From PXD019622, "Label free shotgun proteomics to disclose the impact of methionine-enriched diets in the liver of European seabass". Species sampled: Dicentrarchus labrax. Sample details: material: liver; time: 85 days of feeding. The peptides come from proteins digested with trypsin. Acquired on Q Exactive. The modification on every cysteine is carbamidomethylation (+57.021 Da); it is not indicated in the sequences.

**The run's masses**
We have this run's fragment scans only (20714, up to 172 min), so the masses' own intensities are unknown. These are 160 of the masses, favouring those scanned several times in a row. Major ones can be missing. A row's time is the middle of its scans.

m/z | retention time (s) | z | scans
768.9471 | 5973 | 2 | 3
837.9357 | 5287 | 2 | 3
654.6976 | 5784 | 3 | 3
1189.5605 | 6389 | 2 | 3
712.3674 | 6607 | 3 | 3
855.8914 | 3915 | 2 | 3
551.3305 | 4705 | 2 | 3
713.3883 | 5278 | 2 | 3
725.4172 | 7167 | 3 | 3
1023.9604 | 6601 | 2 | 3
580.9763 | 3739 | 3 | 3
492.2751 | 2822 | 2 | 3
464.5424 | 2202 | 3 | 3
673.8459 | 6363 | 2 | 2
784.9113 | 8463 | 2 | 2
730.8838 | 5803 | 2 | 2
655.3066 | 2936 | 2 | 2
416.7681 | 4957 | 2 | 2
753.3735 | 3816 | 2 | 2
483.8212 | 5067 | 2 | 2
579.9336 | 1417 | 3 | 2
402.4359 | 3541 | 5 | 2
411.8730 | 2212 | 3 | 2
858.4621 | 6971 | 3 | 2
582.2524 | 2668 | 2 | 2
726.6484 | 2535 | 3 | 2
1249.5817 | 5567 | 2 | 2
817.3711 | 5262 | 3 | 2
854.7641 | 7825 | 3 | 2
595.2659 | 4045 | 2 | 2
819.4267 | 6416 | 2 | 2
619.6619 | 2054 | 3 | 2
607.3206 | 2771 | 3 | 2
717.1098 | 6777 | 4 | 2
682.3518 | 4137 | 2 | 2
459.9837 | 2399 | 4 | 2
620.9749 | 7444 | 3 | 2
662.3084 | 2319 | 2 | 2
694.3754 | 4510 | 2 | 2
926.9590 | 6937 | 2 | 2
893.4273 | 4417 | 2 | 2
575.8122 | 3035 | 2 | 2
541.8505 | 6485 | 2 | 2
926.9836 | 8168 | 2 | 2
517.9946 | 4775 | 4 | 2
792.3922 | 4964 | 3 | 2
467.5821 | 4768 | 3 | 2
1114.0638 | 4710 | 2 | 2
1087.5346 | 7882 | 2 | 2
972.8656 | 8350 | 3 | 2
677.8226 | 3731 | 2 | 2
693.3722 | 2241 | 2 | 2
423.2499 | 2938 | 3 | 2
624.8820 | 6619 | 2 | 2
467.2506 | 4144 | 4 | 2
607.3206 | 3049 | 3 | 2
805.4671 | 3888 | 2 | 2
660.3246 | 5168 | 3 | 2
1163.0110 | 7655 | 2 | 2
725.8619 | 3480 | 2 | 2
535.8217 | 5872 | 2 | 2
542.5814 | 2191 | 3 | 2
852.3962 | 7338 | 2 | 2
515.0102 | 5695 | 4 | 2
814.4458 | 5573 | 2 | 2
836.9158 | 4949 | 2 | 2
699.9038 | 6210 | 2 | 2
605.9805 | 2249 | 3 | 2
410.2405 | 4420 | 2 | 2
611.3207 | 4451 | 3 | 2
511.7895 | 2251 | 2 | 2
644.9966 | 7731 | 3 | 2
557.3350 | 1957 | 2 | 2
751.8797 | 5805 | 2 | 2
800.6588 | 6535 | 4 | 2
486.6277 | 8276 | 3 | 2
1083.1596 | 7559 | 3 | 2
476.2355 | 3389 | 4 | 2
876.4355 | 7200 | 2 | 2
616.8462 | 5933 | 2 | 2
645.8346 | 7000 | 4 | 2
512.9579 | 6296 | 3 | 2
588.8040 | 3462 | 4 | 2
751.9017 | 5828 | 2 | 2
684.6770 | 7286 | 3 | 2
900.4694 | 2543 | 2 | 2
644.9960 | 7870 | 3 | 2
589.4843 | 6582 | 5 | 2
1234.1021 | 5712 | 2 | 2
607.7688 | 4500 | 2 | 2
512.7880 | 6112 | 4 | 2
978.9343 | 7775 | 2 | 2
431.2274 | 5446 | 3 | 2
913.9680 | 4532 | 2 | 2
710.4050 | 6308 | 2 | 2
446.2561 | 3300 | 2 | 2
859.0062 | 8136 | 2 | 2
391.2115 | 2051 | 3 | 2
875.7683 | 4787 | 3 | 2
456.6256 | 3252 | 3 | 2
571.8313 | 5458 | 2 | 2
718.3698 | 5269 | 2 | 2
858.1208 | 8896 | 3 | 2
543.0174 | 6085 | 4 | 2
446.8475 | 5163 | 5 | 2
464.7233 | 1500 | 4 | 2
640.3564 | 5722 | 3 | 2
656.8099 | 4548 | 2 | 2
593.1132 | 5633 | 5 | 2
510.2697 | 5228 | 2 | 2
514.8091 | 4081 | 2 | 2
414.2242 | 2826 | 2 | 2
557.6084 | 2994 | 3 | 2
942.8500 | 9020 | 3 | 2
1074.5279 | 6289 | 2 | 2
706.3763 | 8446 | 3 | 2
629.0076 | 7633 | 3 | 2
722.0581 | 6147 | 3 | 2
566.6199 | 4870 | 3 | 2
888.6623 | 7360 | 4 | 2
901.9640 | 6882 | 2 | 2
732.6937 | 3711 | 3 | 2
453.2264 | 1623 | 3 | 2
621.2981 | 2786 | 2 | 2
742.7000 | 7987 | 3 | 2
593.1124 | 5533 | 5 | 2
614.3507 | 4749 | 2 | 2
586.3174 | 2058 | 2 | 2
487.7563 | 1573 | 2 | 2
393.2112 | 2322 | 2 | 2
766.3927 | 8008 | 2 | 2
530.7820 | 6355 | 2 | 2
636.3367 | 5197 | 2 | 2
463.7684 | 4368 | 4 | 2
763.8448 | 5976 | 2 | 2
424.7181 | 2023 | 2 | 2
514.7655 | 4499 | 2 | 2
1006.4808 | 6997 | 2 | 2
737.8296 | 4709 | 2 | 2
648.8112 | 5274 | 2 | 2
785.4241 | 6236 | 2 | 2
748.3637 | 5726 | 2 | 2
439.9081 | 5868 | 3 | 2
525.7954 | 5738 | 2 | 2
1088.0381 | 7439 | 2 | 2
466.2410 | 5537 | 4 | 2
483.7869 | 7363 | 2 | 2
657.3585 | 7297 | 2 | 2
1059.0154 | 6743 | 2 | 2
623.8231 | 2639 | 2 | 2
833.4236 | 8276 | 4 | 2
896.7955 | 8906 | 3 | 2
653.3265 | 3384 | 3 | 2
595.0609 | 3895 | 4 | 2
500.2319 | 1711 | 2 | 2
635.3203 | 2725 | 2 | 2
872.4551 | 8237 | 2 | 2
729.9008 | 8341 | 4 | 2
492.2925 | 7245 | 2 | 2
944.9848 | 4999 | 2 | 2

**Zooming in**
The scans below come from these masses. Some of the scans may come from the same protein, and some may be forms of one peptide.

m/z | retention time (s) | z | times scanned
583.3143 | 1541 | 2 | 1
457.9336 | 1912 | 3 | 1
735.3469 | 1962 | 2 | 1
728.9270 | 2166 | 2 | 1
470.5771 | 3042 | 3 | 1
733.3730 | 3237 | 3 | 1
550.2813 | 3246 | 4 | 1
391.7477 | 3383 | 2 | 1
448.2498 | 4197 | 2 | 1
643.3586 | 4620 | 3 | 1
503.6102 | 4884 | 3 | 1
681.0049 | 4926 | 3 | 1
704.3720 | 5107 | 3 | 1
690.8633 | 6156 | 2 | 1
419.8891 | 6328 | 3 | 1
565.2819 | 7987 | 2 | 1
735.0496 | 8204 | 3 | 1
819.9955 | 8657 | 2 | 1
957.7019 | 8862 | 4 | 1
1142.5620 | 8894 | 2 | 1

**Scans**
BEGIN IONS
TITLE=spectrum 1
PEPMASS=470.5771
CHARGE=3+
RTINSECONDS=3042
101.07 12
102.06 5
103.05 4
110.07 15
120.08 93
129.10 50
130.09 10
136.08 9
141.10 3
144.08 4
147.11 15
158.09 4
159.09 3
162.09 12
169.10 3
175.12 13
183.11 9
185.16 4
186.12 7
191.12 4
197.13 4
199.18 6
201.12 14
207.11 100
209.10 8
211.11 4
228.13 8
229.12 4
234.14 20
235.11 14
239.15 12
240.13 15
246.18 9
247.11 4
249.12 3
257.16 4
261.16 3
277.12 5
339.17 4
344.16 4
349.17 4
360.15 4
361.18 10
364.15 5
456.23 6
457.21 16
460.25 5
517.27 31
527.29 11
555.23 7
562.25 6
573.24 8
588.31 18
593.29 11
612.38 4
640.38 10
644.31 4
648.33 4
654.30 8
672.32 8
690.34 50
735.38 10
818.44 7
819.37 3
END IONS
Fragment assignments: no assignments
Ranking: no confident match

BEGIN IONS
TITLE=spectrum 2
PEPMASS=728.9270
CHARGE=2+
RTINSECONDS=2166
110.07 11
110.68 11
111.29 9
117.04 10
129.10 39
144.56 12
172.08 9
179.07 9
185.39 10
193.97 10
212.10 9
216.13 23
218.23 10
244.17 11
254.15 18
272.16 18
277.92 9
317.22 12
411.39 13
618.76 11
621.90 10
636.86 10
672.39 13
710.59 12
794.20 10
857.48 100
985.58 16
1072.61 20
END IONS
Fragment assignments:
* 857.48 = y9+
* 985.58 = y10+ +K
* 1072.61 = y11+ +S
* 636.86 = y13++ +SI
* 672.39 = y14++ +A
* 272.16 = b3+ +IAS
* 254.15 = b3-H2O+
* 244.17 = a3+
* 216.13 = int(SK)
Ranking:
1. IASISKPLTSAAAAR (90%)

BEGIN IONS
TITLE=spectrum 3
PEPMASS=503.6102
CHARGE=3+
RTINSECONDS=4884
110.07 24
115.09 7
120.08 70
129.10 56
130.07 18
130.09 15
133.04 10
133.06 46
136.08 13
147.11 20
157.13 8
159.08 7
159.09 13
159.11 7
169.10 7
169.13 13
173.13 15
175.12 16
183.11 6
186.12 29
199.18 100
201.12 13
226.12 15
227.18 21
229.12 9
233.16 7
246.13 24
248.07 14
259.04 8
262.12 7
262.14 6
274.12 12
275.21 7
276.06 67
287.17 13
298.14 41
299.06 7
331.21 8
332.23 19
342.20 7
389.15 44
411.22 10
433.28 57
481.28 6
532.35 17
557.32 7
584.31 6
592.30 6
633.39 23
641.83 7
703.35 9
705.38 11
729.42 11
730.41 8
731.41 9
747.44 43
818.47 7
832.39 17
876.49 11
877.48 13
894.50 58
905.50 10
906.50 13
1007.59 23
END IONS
Fragment assignments:
* 147.11 = y1+ +K
* 275.21 = y2+ +K
* 332.23 = y3+ +G
* 433.28 = y4+ +T
* 532.35 = y5+ +V
* 633.39 = y6+ +T
* 747.44 = y7+ +N
* 894.50 = y8+ +F
* 1007.59 = y9+ +L
* 584.31 = y10++ +C
* 641.83 = y11++ +D
* 227.18 = b2+ +II
* 342.20 = b3+ +D
* 129.10 = y1-H2O+
* 130.09 = y1-NH3+
* 729.42 = y7-H2O+
* 730.41 = y7-NH3+
* 876.49 = y8-H2O+
* 877.48 = y8-NH3+
* 199.18 = a2+
* 159.08 = int(TG)
* 173.13 = int(TV-CO)
* 183.11 = int(TV-H2O)
* 186.12 = int(GK)
* 201.12 = int(TV)
* 229.12 = int(ID)
* 246.13 = int(CL-CO)
* 248.07 = int(DC-CO)
* 262.12 = int(FN)
* 274.12 = int(CL)
* 276.06 = int(DC)
* 287.17 = int(TGK)
* 389.15 = int(IDC)
* 120.08 = immonium F
* 133.04 = immonium C(cam)
Ranking:
1. IIDCLFNTVTGKK (99%)
Another precursor seems to contribute: LAAPQPVEGWEGVR (3+), giving y1+ 175.12, y3+ 331.21, b5+ 481.28, y6+ 703.35, y7+ 832.39

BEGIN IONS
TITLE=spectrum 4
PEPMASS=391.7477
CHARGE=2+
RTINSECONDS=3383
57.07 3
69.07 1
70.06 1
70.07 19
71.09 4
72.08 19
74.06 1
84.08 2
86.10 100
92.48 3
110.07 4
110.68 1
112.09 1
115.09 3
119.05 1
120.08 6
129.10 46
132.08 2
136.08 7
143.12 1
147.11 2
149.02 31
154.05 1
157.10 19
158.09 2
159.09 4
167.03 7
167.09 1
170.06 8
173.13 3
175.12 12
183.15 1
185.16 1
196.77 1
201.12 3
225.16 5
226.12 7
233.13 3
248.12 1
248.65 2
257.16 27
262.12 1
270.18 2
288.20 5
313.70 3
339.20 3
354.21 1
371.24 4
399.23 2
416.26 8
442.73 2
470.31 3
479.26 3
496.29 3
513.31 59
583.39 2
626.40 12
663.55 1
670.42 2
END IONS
Fragment assignments:
* 175.12 = y1+ +R
* 288.20 = y2+ +L
* 416.26 = y3+ +Q
* 513.31 = y4+ +P
* 257.16 = y4++
* 626.40 = y5+ +L
* 313.70 = y5++
* 157.10 = b2+ +GV
* 270.18 = b3+ +L
* 158.09 = y1-NH3+
* 399.23 = y3-NH3+
* 496.29 = y4-NH3+
* 248.65 = y4-NH3++
* 129.10 = a2+
* 226.12 = int(PQ)
* 339.20 = int(LPQ)
* 70.07 = immonium P
* 72.08 = immonium V
* 86.10 = immonium L/I
* 112.09 = immonium R-NH3
Ranking:
1. GVLPQLR (99%)
Another precursor seems to contribute: LSIVPVR (2+), giving b2+ 201.12, y3+ 371.24, y4+ 470.31, y5+ 583.39, y6+ 670.42

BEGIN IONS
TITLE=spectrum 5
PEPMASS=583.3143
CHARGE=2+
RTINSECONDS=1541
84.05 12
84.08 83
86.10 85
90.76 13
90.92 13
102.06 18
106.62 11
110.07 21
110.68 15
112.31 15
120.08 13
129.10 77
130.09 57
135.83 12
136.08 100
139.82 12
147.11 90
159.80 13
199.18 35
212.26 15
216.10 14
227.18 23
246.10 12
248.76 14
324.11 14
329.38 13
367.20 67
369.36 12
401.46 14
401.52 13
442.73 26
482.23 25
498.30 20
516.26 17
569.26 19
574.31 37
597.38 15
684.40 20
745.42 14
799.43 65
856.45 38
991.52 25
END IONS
Fragment assignments:
* 147.11 = y1+ +K
* 367.20 = y3+ +GY
* 482.23 = y4+ +N(deam)
* 569.26 = y5+ +S
* 498.30 = b4+
* 597.38 = b5+ +V
* 684.40 = b6+ +S
* 799.43 = b7+ +N(deam)
* 856.45 = b8+ +G
* 129.10 = y1-H2O+
* 130.09 = y1-NH3+
* 991.52 = y9-H2O+
* 574.31 = precursor-H2O++
* 84.05 = immonium E-H2O
* 84.08 = immonium K-NH3
* 86.10 = immonium L/I
* 102.06 = immonium E
* 136.08 = immonium Y
Ranking:
1. RIVEVSN(deam)GYK (99%)

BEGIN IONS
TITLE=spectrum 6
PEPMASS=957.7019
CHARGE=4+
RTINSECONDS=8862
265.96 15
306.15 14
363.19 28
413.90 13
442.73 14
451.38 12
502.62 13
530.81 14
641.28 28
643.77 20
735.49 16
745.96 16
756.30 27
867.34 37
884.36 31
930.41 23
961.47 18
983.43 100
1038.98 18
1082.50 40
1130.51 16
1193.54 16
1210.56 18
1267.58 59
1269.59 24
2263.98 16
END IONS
Fragment assignments:
* 363.19 = y3+ +TDK
* 641.28 = y5+ +YD
* 756.30 = y6+ +D
* 884.36 = y7+ +Q
* 983.43 = y8+ +V
* 1082.50 = y9+ +V
* 1210.56 = y10+ +Q
* 1267.58 = y11+ +G
* 930.41 = b8+
* 643.77 = b12++
* 867.34 = y7-NH3+
* 1193.54 = y10-NH3+
Ranking:
1. SPNSLHYMSPDGLNQYLSALWSVGQVVQDYDTDK (90%)

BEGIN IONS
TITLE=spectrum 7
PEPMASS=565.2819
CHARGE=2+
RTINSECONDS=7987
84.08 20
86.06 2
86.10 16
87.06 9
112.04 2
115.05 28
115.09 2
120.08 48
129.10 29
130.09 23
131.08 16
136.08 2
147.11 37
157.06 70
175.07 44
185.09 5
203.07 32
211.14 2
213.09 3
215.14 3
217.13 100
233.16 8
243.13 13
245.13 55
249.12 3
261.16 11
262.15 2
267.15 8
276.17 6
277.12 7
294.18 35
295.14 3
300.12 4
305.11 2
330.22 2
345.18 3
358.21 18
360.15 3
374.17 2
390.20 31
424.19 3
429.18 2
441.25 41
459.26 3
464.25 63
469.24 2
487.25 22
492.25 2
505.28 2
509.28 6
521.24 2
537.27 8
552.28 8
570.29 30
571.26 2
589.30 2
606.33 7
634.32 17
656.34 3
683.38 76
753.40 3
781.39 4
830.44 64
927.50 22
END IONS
Fragment assignments:
* 147.11 = y1+ +K
* 294.18 = y2+ +F
* 441.25 = y3+ +F
* 570.29 = y4+ +E
* 683.38 = y5+ +L
* 830.44 = y6+ +F
* 927.50 = y7+ +P
* 464.25 = y7++
* 203.07 = b2+ +SD
* 300.12 = b3+ +P
* 129.10 = y1-H2O+
* 130.09 = y1-NH3+
* 276.17 = y2-H2O+
* 552.28 = y4-H2O+
* 429.18 = b4-H2O+
* 175.07 = a2+
* 185.09 = int(DP-CO)
* 213.09 = int(DP)
* 215.14 = int(LE-CO)
* 217.13 = int(PF-CO)
* 233.16 = int(FL-CO)
* 243.13 = int(LE)
* 245.13 = int(PF)
* 249.12 = int(EF-CO)
* 261.16 = int(FL)
* 267.15 = int(FF-CO)
* 277.12 = int(EF)
* 295.14 = int(FF)
* 358.21 = int(PFL)
* 360.15 = int(DPF)
* 390.20 = int(FLE)
* 424.19 = int(EFF)
* 487.25 = int(PFLE)
* 537.27 = int(FLEF)
* 634.32 = int(PFLEF)
* 781.39 = int(PFLEFF)
* 84.08 = immonium K-NH3
* 86.10 = immonium L/I
* 120.08 = immonium F
Ranking:
1. SDPFLEFFK (99%)

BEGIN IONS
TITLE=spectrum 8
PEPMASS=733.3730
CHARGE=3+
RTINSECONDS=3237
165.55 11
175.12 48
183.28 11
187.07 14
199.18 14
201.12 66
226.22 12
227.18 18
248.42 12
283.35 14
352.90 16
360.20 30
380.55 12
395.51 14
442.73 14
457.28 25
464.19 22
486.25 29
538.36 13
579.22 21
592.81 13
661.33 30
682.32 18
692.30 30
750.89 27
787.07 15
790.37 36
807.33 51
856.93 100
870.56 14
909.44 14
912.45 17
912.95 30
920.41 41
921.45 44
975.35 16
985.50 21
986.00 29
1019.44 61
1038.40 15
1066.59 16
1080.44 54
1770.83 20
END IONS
Fragment assignments:
* 175.12 = y1+ +R
* 360.20 = y3+ +GQ
* 661.33 = y6+ +TAE
* 790.37 = y7+ +E
* 1019.44 = y10+ +GGD
* 750.89 = y14++
* 856.93 = y16++ +PD
* 921.45 = y17++ +E
* 985.50 = y18++ +K
* 486.25 = b4+
* 1066.59 = b9+
* 912.45 = y17-H2O++
* 201.12 = a2+
* 187.07 = int(EG)
* 199.18 = int(LI-CO)
* 227.18 = int(LI)
* 912.95 = y17-H2O++ M+1
* 986.00 = y18++ M+1
Ranking:
1. DLKEPDRVLIGGDETAEGQR (99%)

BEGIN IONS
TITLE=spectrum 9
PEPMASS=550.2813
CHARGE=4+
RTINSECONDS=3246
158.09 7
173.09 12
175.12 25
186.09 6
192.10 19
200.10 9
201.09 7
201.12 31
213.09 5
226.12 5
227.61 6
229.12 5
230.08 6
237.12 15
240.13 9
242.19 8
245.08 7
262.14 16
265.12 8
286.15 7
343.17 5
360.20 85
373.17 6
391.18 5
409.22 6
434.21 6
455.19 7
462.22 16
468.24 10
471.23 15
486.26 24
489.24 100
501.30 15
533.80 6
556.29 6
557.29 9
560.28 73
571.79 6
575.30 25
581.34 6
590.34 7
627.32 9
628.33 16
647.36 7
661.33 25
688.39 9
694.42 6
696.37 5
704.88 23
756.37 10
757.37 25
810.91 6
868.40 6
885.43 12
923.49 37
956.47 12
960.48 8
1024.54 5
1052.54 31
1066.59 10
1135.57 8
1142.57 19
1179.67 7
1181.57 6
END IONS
The same neutral mass as scan 8, in a different charge state and at about the same time. The peaks in common include scan 8's b4+, b9+, y1+, y3+ and y6+.
Fragment assignments:
* 175.12 = y1+ +R
* 360.20 = y3+ +GQ
* 489.24 = y4+ +E
* 560.28 = y5+ +A
* 661.33 = y6+ +T
* 229.12 = b2+ +DL
* 486.26 = b4+ +KE
* 1066.59 = b9+
* 533.80 = b9++
* 1179.67 = b10+ +I
* 590.34 = b10++
* 647.36 = b12++ +GG
* 704.88 = b13++ +D
* 158.09 = y1-NH3+
* 286.15 = y2-NH3+
* 343.17 = y3-NH3+
* 471.23 = y4-H2O+
* 468.24 = b4-H2O+
* 581.34 = b10-H2O++
* 696.37 = b13-NH3++
* 810.91 = b15-H2O++
* 201.12 = a2+
* 173.09 = int(TA)
* 186.09 = int(GQ)
* 201.09 = int(AE)
* 213.09 = int(PD)
* 230.08 = int(GGD)
* 242.19 = int(LK)
* 245.08 = int(DE)
* 694.42 = int(PDRVLI)
Ranking:
1. DLKEPDRVLIGGDETAEGQR (99%)
Another precursor seems to contribute: AAAQEAFFSR (2+), giving y3+ 409.22, y4+ 556.29, y5+ 627.32, y6+ 756.37

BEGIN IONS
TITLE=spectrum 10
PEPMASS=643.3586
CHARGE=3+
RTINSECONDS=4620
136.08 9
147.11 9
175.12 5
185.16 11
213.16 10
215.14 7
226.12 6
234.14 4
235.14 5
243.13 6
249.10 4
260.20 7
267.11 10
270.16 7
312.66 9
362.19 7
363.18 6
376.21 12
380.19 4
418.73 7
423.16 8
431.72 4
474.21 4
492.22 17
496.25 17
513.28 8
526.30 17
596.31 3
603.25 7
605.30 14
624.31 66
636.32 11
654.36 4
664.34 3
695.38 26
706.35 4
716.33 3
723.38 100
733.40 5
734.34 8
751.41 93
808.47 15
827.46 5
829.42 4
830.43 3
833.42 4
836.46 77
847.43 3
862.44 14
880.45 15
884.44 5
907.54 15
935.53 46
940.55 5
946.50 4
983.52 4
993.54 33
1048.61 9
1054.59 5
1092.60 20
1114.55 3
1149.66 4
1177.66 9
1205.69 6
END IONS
Fragment assignments: no assignments
Ranking: unidentified

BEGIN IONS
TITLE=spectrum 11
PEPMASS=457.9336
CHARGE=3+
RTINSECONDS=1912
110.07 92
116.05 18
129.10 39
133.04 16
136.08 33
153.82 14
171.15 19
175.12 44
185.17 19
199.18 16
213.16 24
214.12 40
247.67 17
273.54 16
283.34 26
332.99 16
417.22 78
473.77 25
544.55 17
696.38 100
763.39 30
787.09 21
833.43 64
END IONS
Fragment assignments:
* 175.12 = y1+ +R
* 696.38 = y6+
* 833.43 = y7+ +H
* 417.22 = y7++
* 473.77 = y8++ +I
* 214.12 = b3+ +GGV
* 185.17 = int(VL-CO)
* 213.16 = int(VL)
* 110.07 = immonium H
Ranking:
1. GGVVLIHGEVVHR (90%)

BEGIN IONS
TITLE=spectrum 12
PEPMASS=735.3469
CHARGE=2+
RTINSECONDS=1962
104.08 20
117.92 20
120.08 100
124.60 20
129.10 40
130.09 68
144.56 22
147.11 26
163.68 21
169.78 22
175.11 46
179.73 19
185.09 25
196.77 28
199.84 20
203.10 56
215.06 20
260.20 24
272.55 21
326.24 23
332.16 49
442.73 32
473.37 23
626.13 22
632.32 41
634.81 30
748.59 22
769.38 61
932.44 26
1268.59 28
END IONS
Fragment assignments:
* 147.11 = y1+ +K
* 260.20 = y2+ +L
* 632.32 = y5+ +DEQ
* 769.38 = y6+ +H
* 932.44 = y7+ +Y
* 203.10 = b2+ +TT
* 129.10 = y1-H2O+
* 130.09 = y1-NH3+
* 185.09 = b2-H2O+
* 332.16 = b3-H2O+
* 175.11 = a2+
* 120.08 = immonium F
Ranking:
1. TTFSTYHDEQLK (99%)

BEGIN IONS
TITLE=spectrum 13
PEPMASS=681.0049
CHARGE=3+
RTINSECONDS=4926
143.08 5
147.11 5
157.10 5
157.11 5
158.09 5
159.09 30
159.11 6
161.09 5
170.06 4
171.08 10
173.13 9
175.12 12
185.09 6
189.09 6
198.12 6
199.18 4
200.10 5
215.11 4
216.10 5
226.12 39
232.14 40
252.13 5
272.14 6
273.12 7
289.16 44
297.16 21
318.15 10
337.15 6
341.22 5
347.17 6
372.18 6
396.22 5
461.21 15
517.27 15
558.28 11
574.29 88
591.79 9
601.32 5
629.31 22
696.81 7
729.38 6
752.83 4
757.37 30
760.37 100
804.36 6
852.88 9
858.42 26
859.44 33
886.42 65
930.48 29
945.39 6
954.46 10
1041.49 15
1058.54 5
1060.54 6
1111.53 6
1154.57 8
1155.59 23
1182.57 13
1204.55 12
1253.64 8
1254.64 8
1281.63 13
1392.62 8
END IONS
Fragment assignments:
* 175.12 = y1+ +R
* 232.14 = y2+ +G
* 347.17 = y3+ +D
* 517.27 = y5+ +GI
* 574.29 = y6+ +G
* 760.37 = y7+ +W
* 859.44 = y8+ +V
* 930.48 = y9+ +A
* 1058.54 = y10+ +Q
* 1155.59 = y11+ +P
* 558.28 = b4+
* 629.31 = b5+ +A
* 757.37 = b6+ +Q
* 886.42 = b7+ +E
* 1111.53 = b9+ +PQ
* 1182.57 = b10+ +A
* 591.79 = b10++
* 1281.63 = b11+ +V
* 157.11 = y1-H2O+
* 158.09 = y1-NH3+
* 215.11 = y2-NH3+
* 372.18 = y7-NH3++
* 601.32 = a5+
* 729.38 = a6+
* 858.42 = a7+
* 1154.57 = a10+
* 1253.64 = a11+
* 198.12 = int(PQ-CO)
* 200.10 = int(AQ)
* 216.10 = int(QS)
* 226.12 = int(PQ)
* 297.16 = int(PQA)
* 396.22 = int(PQAV)
* 159.09 = immonium W
* 1254.64 = a11+ M+1
Ranking:
1. RQSWAQEPQAVWGGIDGR (99%)
Another precursor seems to contribute: STFPSQGMYSGHWLGDNR (3+), giving b2+ 189.09, y2+ 289.16, y4+ 461.21, y8+ 954.46, y9+ 1041.49, y10+ 1204.55, y12+ 1392.62

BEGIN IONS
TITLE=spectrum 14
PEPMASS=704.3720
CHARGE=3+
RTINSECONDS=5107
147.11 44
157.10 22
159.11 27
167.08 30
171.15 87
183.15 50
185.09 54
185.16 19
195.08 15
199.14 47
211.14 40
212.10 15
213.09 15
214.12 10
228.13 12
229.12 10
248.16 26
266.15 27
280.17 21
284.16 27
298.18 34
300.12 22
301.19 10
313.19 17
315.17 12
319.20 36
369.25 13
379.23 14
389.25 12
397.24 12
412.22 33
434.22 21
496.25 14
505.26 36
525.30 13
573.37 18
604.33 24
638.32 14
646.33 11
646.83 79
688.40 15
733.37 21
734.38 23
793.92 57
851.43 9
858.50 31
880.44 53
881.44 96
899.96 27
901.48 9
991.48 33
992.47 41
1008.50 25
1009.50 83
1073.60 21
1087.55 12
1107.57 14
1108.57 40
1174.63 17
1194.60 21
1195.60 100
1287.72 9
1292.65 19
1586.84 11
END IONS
Fragment assignments:
* 147.11 = y1+ +K
* 389.25 = y3+ +NK
* 573.37 = y5+ +AL
* 688.40 = y6+ +D
* 858.50 = y8+ +GL
* 1073.60 = y10+ +SQ
* 1174.63 = y11+ +T
* 1287.72 = y12+ +L
* 1586.84 = y15+ +PSD
* 793.92 = y15++
* 851.43 = y16++ +D
* 899.96 = y17++ +P
* 199.14 = b2+ +VV
* 313.19 = b3+ +N
* 171.15 = a2+
* 300.12 = int(DPS)
Ranking:
1. VVNPDPSDLTSQGLDALNKK (99%)
Another precursor seems to contribute: LPSVQFEVADATK (2+), giving b2+ 211.14, y2+ 248.16, b3+ 298.18, y3+ 319.20, b4+ 397.24, y4+ 434.22, y5+ 505.26, b5+ 525.30, y6+ 604.33, y7+ 733.37, y8+ 880.44, y9+ 1008.50, y10+ 1107.57, y11+ 1194.60

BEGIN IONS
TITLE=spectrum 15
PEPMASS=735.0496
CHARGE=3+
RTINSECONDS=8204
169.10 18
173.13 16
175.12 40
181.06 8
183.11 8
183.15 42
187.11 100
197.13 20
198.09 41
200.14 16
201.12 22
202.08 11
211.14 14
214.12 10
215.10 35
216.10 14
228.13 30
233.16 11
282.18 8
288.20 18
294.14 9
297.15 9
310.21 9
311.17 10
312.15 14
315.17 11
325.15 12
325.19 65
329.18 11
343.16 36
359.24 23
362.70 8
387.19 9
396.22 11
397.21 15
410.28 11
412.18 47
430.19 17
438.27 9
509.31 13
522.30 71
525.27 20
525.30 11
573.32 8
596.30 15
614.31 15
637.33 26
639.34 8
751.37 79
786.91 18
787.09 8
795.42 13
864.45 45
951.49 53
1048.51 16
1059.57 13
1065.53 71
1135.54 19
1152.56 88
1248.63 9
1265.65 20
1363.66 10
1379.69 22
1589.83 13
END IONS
Fragment assignments:
* 175.12 = y1+ +R
* 288.20 = y2+ +I
* 359.24 = y3+ +A
* 522.30 = y4+ +Y
* 637.33 = y5+ +D
* 751.37 = y6+ +N
* 864.45 = y7+ +L
* 951.49 = y8+ +S
* 1065.53 = y9+ +N
* 1152.56 = y10+ +S
* 1265.65 = y11+ +L
* 1379.69 = y12+ +N
* 1589.83 = y14+ +PL
* 795.42 = y14++
* 215.10 = b2+ +DV
* 343.16 = b3+ +Q
* 430.19 = b4+ +S
* 614.31 = b6+ +LA
* 1048.51 = y9-NH3+
* 1135.54 = y10-NH3+
* 1248.63 = y11-NH3+
* 786.91 = y14-NH3++
* 325.15 = b3-H2O+
* 412.18 = b4-H2O+
* 525.27 = b5-H2O+
* 596.30 = b6-H2O+
* 187.11 = a2+
* 315.17 = a3+
* 169.10 = int(AP)
* 173.13 = int(SL-CO)
* 183.11 = int(SL-H2O)
* 183.15 = int(PL-CO)
* 198.09 = int(QS-H2O)
* 200.14 = int(VQ-CO)
* 201.12 = int(SL)
* 202.08 = int(SN)
* 211.14 = int(PL)
* 216.10 = int(QS)
* 228.13 = int(VQ)
* 282.18 = int(LAP)
* 311.17 = int(QSL-H2O)
* 325.19 = int(PLN)
* 329.18 = int(QSL)
* 396.22 = int(APLN)
* 438.27 = int(PLNL)
* 525.30 = int(PLNLS)
* 639.34 = int(PLNLSN)
Ranking:
1. DVQSLAPLNLSNSLNDYAIR (99%)

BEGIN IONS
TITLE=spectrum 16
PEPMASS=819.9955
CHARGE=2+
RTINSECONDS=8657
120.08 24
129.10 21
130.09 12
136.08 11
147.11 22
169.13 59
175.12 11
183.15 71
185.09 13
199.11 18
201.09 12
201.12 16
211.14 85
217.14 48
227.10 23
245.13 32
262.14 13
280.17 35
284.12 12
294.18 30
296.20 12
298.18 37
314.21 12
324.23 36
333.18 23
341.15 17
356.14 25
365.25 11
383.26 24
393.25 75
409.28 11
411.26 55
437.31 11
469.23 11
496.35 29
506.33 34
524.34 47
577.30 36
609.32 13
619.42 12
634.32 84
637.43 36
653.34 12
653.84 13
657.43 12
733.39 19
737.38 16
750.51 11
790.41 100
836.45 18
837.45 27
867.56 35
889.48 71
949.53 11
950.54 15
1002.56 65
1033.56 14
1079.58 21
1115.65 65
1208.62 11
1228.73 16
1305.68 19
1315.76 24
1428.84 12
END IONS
Fragment assignments:
* 147.11 = y1+ +K
* 294.18 = y2+ +F
* 577.30 = y5+ +PAD
* 634.32 = y6+ +G
* 733.39 = y7+ +V
* 790.41 = y8+ +G
* 889.48 = y9+ +V
* 1002.56 = y10+ +I
* 1115.65 = y11+ +I
* 1228.73 = y12+ +I
* 1315.76 = y13+ +S
* 1428.84 = y14+ +L
* 211.14 = b2+ +LP
* 324.23 = b3+ +L
* 411.26 = b4+ +S
* 524.34 = b5+ +I
* 637.43 = b6+ +I
* 750.51 = b7+ +I
* 129.10 = y1-H2O+
* 130.09 = y1-NH3+
* 393.25 = b4-H2O+
* 506.33 = b5-H2O+
* 619.42 = b6-H2O+
* 183.15 = a2+
* 383.26 = a4+
* 496.35 = a5+
* 201.12 = int(LS)
* 280.17 = int(PLS-H2O)
* 284.12 = int(PAD)
* 296.20 = int(LSI-H2O)
* 298.18 = int(PLS)
* 314.21 = int(LSI)
* 341.15 = int(GPAD)
* 120.08 = immonium F
Ranking:
1. LPLSIIIVGVGPADFK (99%)
Another precursor seems to contribute: LMSPEEIVQYIADK (2+), giving b2+ 245.13, y2+ 262.14, y3+ 333.18, y5+ 609.32, y6+ 737.38, y7+ 836.45, y8+ 949.53

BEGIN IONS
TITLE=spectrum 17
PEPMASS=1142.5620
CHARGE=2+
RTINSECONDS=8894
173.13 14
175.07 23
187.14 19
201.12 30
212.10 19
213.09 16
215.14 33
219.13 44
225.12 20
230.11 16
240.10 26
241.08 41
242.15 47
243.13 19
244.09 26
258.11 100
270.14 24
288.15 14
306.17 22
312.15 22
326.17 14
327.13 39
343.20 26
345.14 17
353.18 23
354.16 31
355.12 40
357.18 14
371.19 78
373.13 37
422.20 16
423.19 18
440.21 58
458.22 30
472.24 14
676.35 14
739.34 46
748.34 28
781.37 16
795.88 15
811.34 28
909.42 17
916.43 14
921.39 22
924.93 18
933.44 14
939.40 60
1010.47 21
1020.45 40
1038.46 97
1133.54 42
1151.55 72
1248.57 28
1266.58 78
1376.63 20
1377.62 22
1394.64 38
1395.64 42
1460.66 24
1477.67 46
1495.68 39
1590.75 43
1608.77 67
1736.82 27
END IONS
Fragment assignments:
* 219.13 = y2+ +SL
* 306.17 = y3+ +S
* 676.35 = y6+ +QEL
* 373.13 = b3+ +EEN
* 811.34 = b7+
* 939.40 = b8+ +Q
* 1038.46 = b9+ +V
* 1151.55 = b10+ +L
* 1266.58 = b11+ +D
* 1394.64 = b12+ +Q
* 1495.68 = b13+ +T
* 748.34 = b13++
* 1608.77 = b14+ +L
* 1736.82 = b15+ +Q
* 933.44 = b16++ +E
* 201.12 = y2-H2O+
* 288.15 = y3-H2O+
* 241.08 = b2-H2O+
* 355.12 = b3-H2O+
* 921.39 = b8-H2O+
* 1020.45 = b9-H2O+
* 1248.57 = b11-H2O+
* 1376.63 = b12-H2O+
* 1477.67 = b13-H2O+
* 739.34 = b13-H2O++
* 1590.75 = b14-H2O+
* 795.88 = b14-H2O++
* 924.93 = b16-NH3++
* 345.14 = a3+
* 1010.47 = a9+
* 175.07 = int(SS)
* 187.14 = int(TL-CO)
* 212.10 = int(QT-H2O)
* 215.14 = int(TL)
* 225.12 = int(EL-H2O)
* 230.11 = int(QT)
* 240.10 = int(QE-H2O)
* 242.15 = int(LQ)
* 243.13 = int(EL)
* 244.09 = int(EN)
* 258.11 = int(QE)
* 343.20 = int(QTL)
* 353.18 = int(LQE-H2O)
* 357.18 = int(ENL)
* 371.19 = int(LQE)
* 458.22 = int(LDQT)
* 472.24 = int(TLQE)
* 1377.62 = b12-H2O+ M+1
* 1395.64 = b12+ M+1
Ranking:
1. EENLGMHQVLDQTLQELSSL (99%)

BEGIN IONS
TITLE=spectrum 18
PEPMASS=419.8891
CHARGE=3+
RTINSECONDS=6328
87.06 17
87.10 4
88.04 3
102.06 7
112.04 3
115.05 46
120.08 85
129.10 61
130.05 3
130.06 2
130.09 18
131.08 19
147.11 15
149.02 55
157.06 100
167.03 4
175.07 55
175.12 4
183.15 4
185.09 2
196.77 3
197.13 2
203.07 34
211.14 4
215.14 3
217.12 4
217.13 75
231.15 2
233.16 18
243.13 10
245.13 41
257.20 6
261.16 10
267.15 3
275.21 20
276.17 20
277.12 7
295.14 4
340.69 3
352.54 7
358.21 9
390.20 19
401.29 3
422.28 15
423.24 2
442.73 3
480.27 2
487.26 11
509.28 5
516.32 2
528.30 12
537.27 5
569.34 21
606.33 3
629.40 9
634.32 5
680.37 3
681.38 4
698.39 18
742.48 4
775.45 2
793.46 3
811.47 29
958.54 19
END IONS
Against scan 7, this peptide measures about 128.10 Da heavier. Recurring here: scan 7's b2+ and y1+. Shifted by that mass: that scan's y2+ to 422.28 (y3+ here), y3+ to 569.34 (y4+ here), y4+ to 698.39 (y5+ here), y5+ to 811.47 (y6+ here), y6+ to 958.54 (y7+ here).
Fragment assignments:
* 147.11 = y1+ +K
* 275.21 = y2+ +K
* 422.28 = y3+ +F
* 569.34 = y4+ +F
* 698.39 = y5+ +E
* 811.47 = y6+ +L
* 958.54 = y7+ +F
* 528.30 = y8++ +P
* 352.54 = y8+++
* 203.07 = b2+ +SD
* 129.10 = y1-H2O+
* 130.09 = y1-NH3+
* 257.20 = y2-H2O+
* 680.37 = y5-H2O+
* 340.69 = y5-H2O++
* 793.46 = y6-H2O+
* 175.07 = a2+
* 358.21 = int(PFL)
* 390.20 = int(FLE)
* 423.24 = int(FFK)
* 487.26 = int(PFLE)
* 537.27 = int(FLEF)
* 634.32 = int(PFLEF)
* 88.04 = immonium D
* 102.06 = immonium E
* 120.08 = immonium F
Ranking:
1. SDPFLEFFKK (99%)

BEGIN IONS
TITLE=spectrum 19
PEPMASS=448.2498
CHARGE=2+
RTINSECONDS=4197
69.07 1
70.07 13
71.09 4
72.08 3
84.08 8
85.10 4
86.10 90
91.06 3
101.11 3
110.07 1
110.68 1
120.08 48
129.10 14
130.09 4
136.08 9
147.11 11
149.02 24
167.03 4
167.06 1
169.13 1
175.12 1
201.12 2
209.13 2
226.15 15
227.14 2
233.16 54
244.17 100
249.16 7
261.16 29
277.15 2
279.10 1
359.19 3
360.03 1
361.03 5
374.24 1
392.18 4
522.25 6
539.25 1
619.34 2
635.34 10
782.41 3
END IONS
Fragment assignments:
* 147.11 = y1+ +K
* 244.17 = y2+ +P
* 359.19 = y3+ +D
* 522.25 = y4+ +Y
* 635.34 = y5+ +I
* 782.41 = y6+ +F
* 261.16 = b2+ +LF
* 374.24 = b3+ +I
* 129.10 = y1-H2O+
* 130.09 = y1-NH3+
* 226.15 = y2-H2O+
* 227.14 = y2-NH3+
* 233.16 = a2+
* 249.16 = int(IY-CO)
* 277.15 = int(IY)
* 279.10 = int(YD)
* 392.18 = int(IYD)
* 539.25 = int(FIYD)
* 70.07 = immonium P
* 84.08 = immonium K-NH3
* 86.10 = immonium L/I
* 101.11 = immonium K
* 120.08 = immonium F
* 136.08 = immonium Y
Ranking:
1. LFIYDPK (99%)

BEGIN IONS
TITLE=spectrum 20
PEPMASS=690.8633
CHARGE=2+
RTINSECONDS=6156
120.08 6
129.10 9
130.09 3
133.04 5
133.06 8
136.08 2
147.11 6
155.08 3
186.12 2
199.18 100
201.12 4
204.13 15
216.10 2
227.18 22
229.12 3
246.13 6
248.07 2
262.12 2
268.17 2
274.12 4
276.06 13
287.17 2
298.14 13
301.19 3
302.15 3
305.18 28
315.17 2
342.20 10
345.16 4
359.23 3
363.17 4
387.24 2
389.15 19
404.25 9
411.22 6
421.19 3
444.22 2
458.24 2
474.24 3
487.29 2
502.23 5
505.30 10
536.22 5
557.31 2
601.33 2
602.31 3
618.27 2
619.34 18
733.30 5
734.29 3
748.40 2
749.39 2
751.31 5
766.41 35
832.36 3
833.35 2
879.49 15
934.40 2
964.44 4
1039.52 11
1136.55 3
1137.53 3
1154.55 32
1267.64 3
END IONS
Against scan 3, this peptide measures about 128.10 Da lighter. Shared peaks include scan 3's b2+, b3+ and y1+. Shifted by that mass: that scan's y3+ to 204.13 (y2+ here), y4+ to 305.18 (y3+ here), y5+ to 404.25 (y4+ here), y6+ to 505.30 (y5+ here), y7+ to 619.34 (y6+ here).
Fragment assignments:
* 147.11 = y1+ +K
* 204.13 = y2+ +G
* 305.18 = y3+ +T
* 404.25 = y4+ +V
* 505.30 = y5+ +T
* 619.34 = y6+ +N
* 766.41 = y7+ +F
* 879.49 = y8+ +L
* 1039.52 = y9+ +C
* 1154.55 = y10+ +D
* 1267.64 = y11+ +I
* 227.18 = b2+ +II
* 342.20 = b3+ +D
* 502.23 = b4+ +C
* 129.10 = y1-H2O+
* 130.09 = y1-NH3+
* 186.12 = y2-H2O+
* 287.17 = y3-H2O+
* 487.29 = y5-H2O+
* 601.33 = y6-H2O+
* 602.31 = y6-NH3+
* 748.40 = y7-H2O+
* 749.39 = y7-NH3+
* 1136.55 = y10-H2O+
* 1137.53 = y10-NH3+
* 199.18 = a2+
* 474.24 = a4+
* 201.12 = int(TV)
* 216.10 = int(NT)
* 229.12 = int(ID)
* 246.13 = int(CL-CO)
* 248.07 = int(DC-CO)
* 262.12 = int(FN)
* 274.12 = int(CL)
* 276.06 = int(DC)
* 315.17 = int(NTV)
* 345.16 = int(FNT-H2O)
* 363.17 = int(FNT)
* 389.15 = int(IDC)
* 421.19 = int(CLF)
* 536.22 = int(DCLF)
* 120.08 = immonium F
* 133.04 = immonium C(cam)
Ranking:
1. IIDCLFNTVTGK (99%)

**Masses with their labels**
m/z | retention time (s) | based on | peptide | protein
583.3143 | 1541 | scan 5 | RIVEVSN(deam)GYK | ugdh
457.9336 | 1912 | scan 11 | GGVVLIHGEVVHR | Phytanoyl-CoA dioxygenase domain-containing protein 1 (A0A8C4IE18)
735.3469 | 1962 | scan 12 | TTFSTYHDEQLK | Phytanoyl-CoA dioxygenase domain-containing protein 1 (A0A8C4IE18)
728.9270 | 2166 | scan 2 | IASISKPLTSAAAAR | tmem266
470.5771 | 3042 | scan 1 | not assigned | -
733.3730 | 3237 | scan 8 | DLKEPDRVLIGGDETAEGQR | ugdh
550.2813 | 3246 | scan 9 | DLKEPDRVLIGGDETAEGQR | ugdh
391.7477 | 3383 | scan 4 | GVLPQLR | CPNE1
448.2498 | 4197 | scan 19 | LFIYDPK | ugdh
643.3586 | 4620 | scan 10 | not assigned | -
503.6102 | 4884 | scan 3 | IIDCLFNTVTGKK | ugdh
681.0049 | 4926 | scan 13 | RQSWAQEPQAVWGGIDGR | Metadherin a (A0A8C4HU69)
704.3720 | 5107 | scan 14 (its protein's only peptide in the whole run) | VVNPDPSDLTSQGLDALNKK | comtd1 (rests on one peptide)
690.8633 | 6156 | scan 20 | IIDCLFNTVTGK | ugdh
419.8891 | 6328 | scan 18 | SDPFLEFFKK | CPNE1
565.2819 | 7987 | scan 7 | SDPFLEFFK | CPNE1
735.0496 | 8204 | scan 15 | DVQSLAPLNLSNSLNDYAIR | cobll1b
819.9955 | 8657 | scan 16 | LPLSIIIVGVGPADFK | CPNE1
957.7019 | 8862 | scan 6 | SPNSLHYMSPDGLNQYLSALWSVGQVVQDYDTDK | CPNE1
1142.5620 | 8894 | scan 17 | EENLGMHQVLDQTLQELSSL | a variant or close relative of tpm4a

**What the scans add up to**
- Scans 3, 5, 8, 9, 19 and 20: 5 peptides of UDP-glucose 6-dehydrogenase (ugdh, A0A8C4ITG8). These scans cover residues 115-124, 171-190, 318-330 and 364-370 of its 496 residues.
- Scans 4, 6, 7, 16 and 18: 5 peptides of Cpne1 protein (CPNE1, E6ZGF6). These scans cover residues 30-39, 178-211, 256-262 and 319-334 of its 407 residues.
- Scans 11 and 12: 2 peptides of Phytanoyl-CoA dioxygenase domain-containing protein 1 (A0A8C4IE18). These scans cover residues 73-84 and 257-269 of its 314 residues.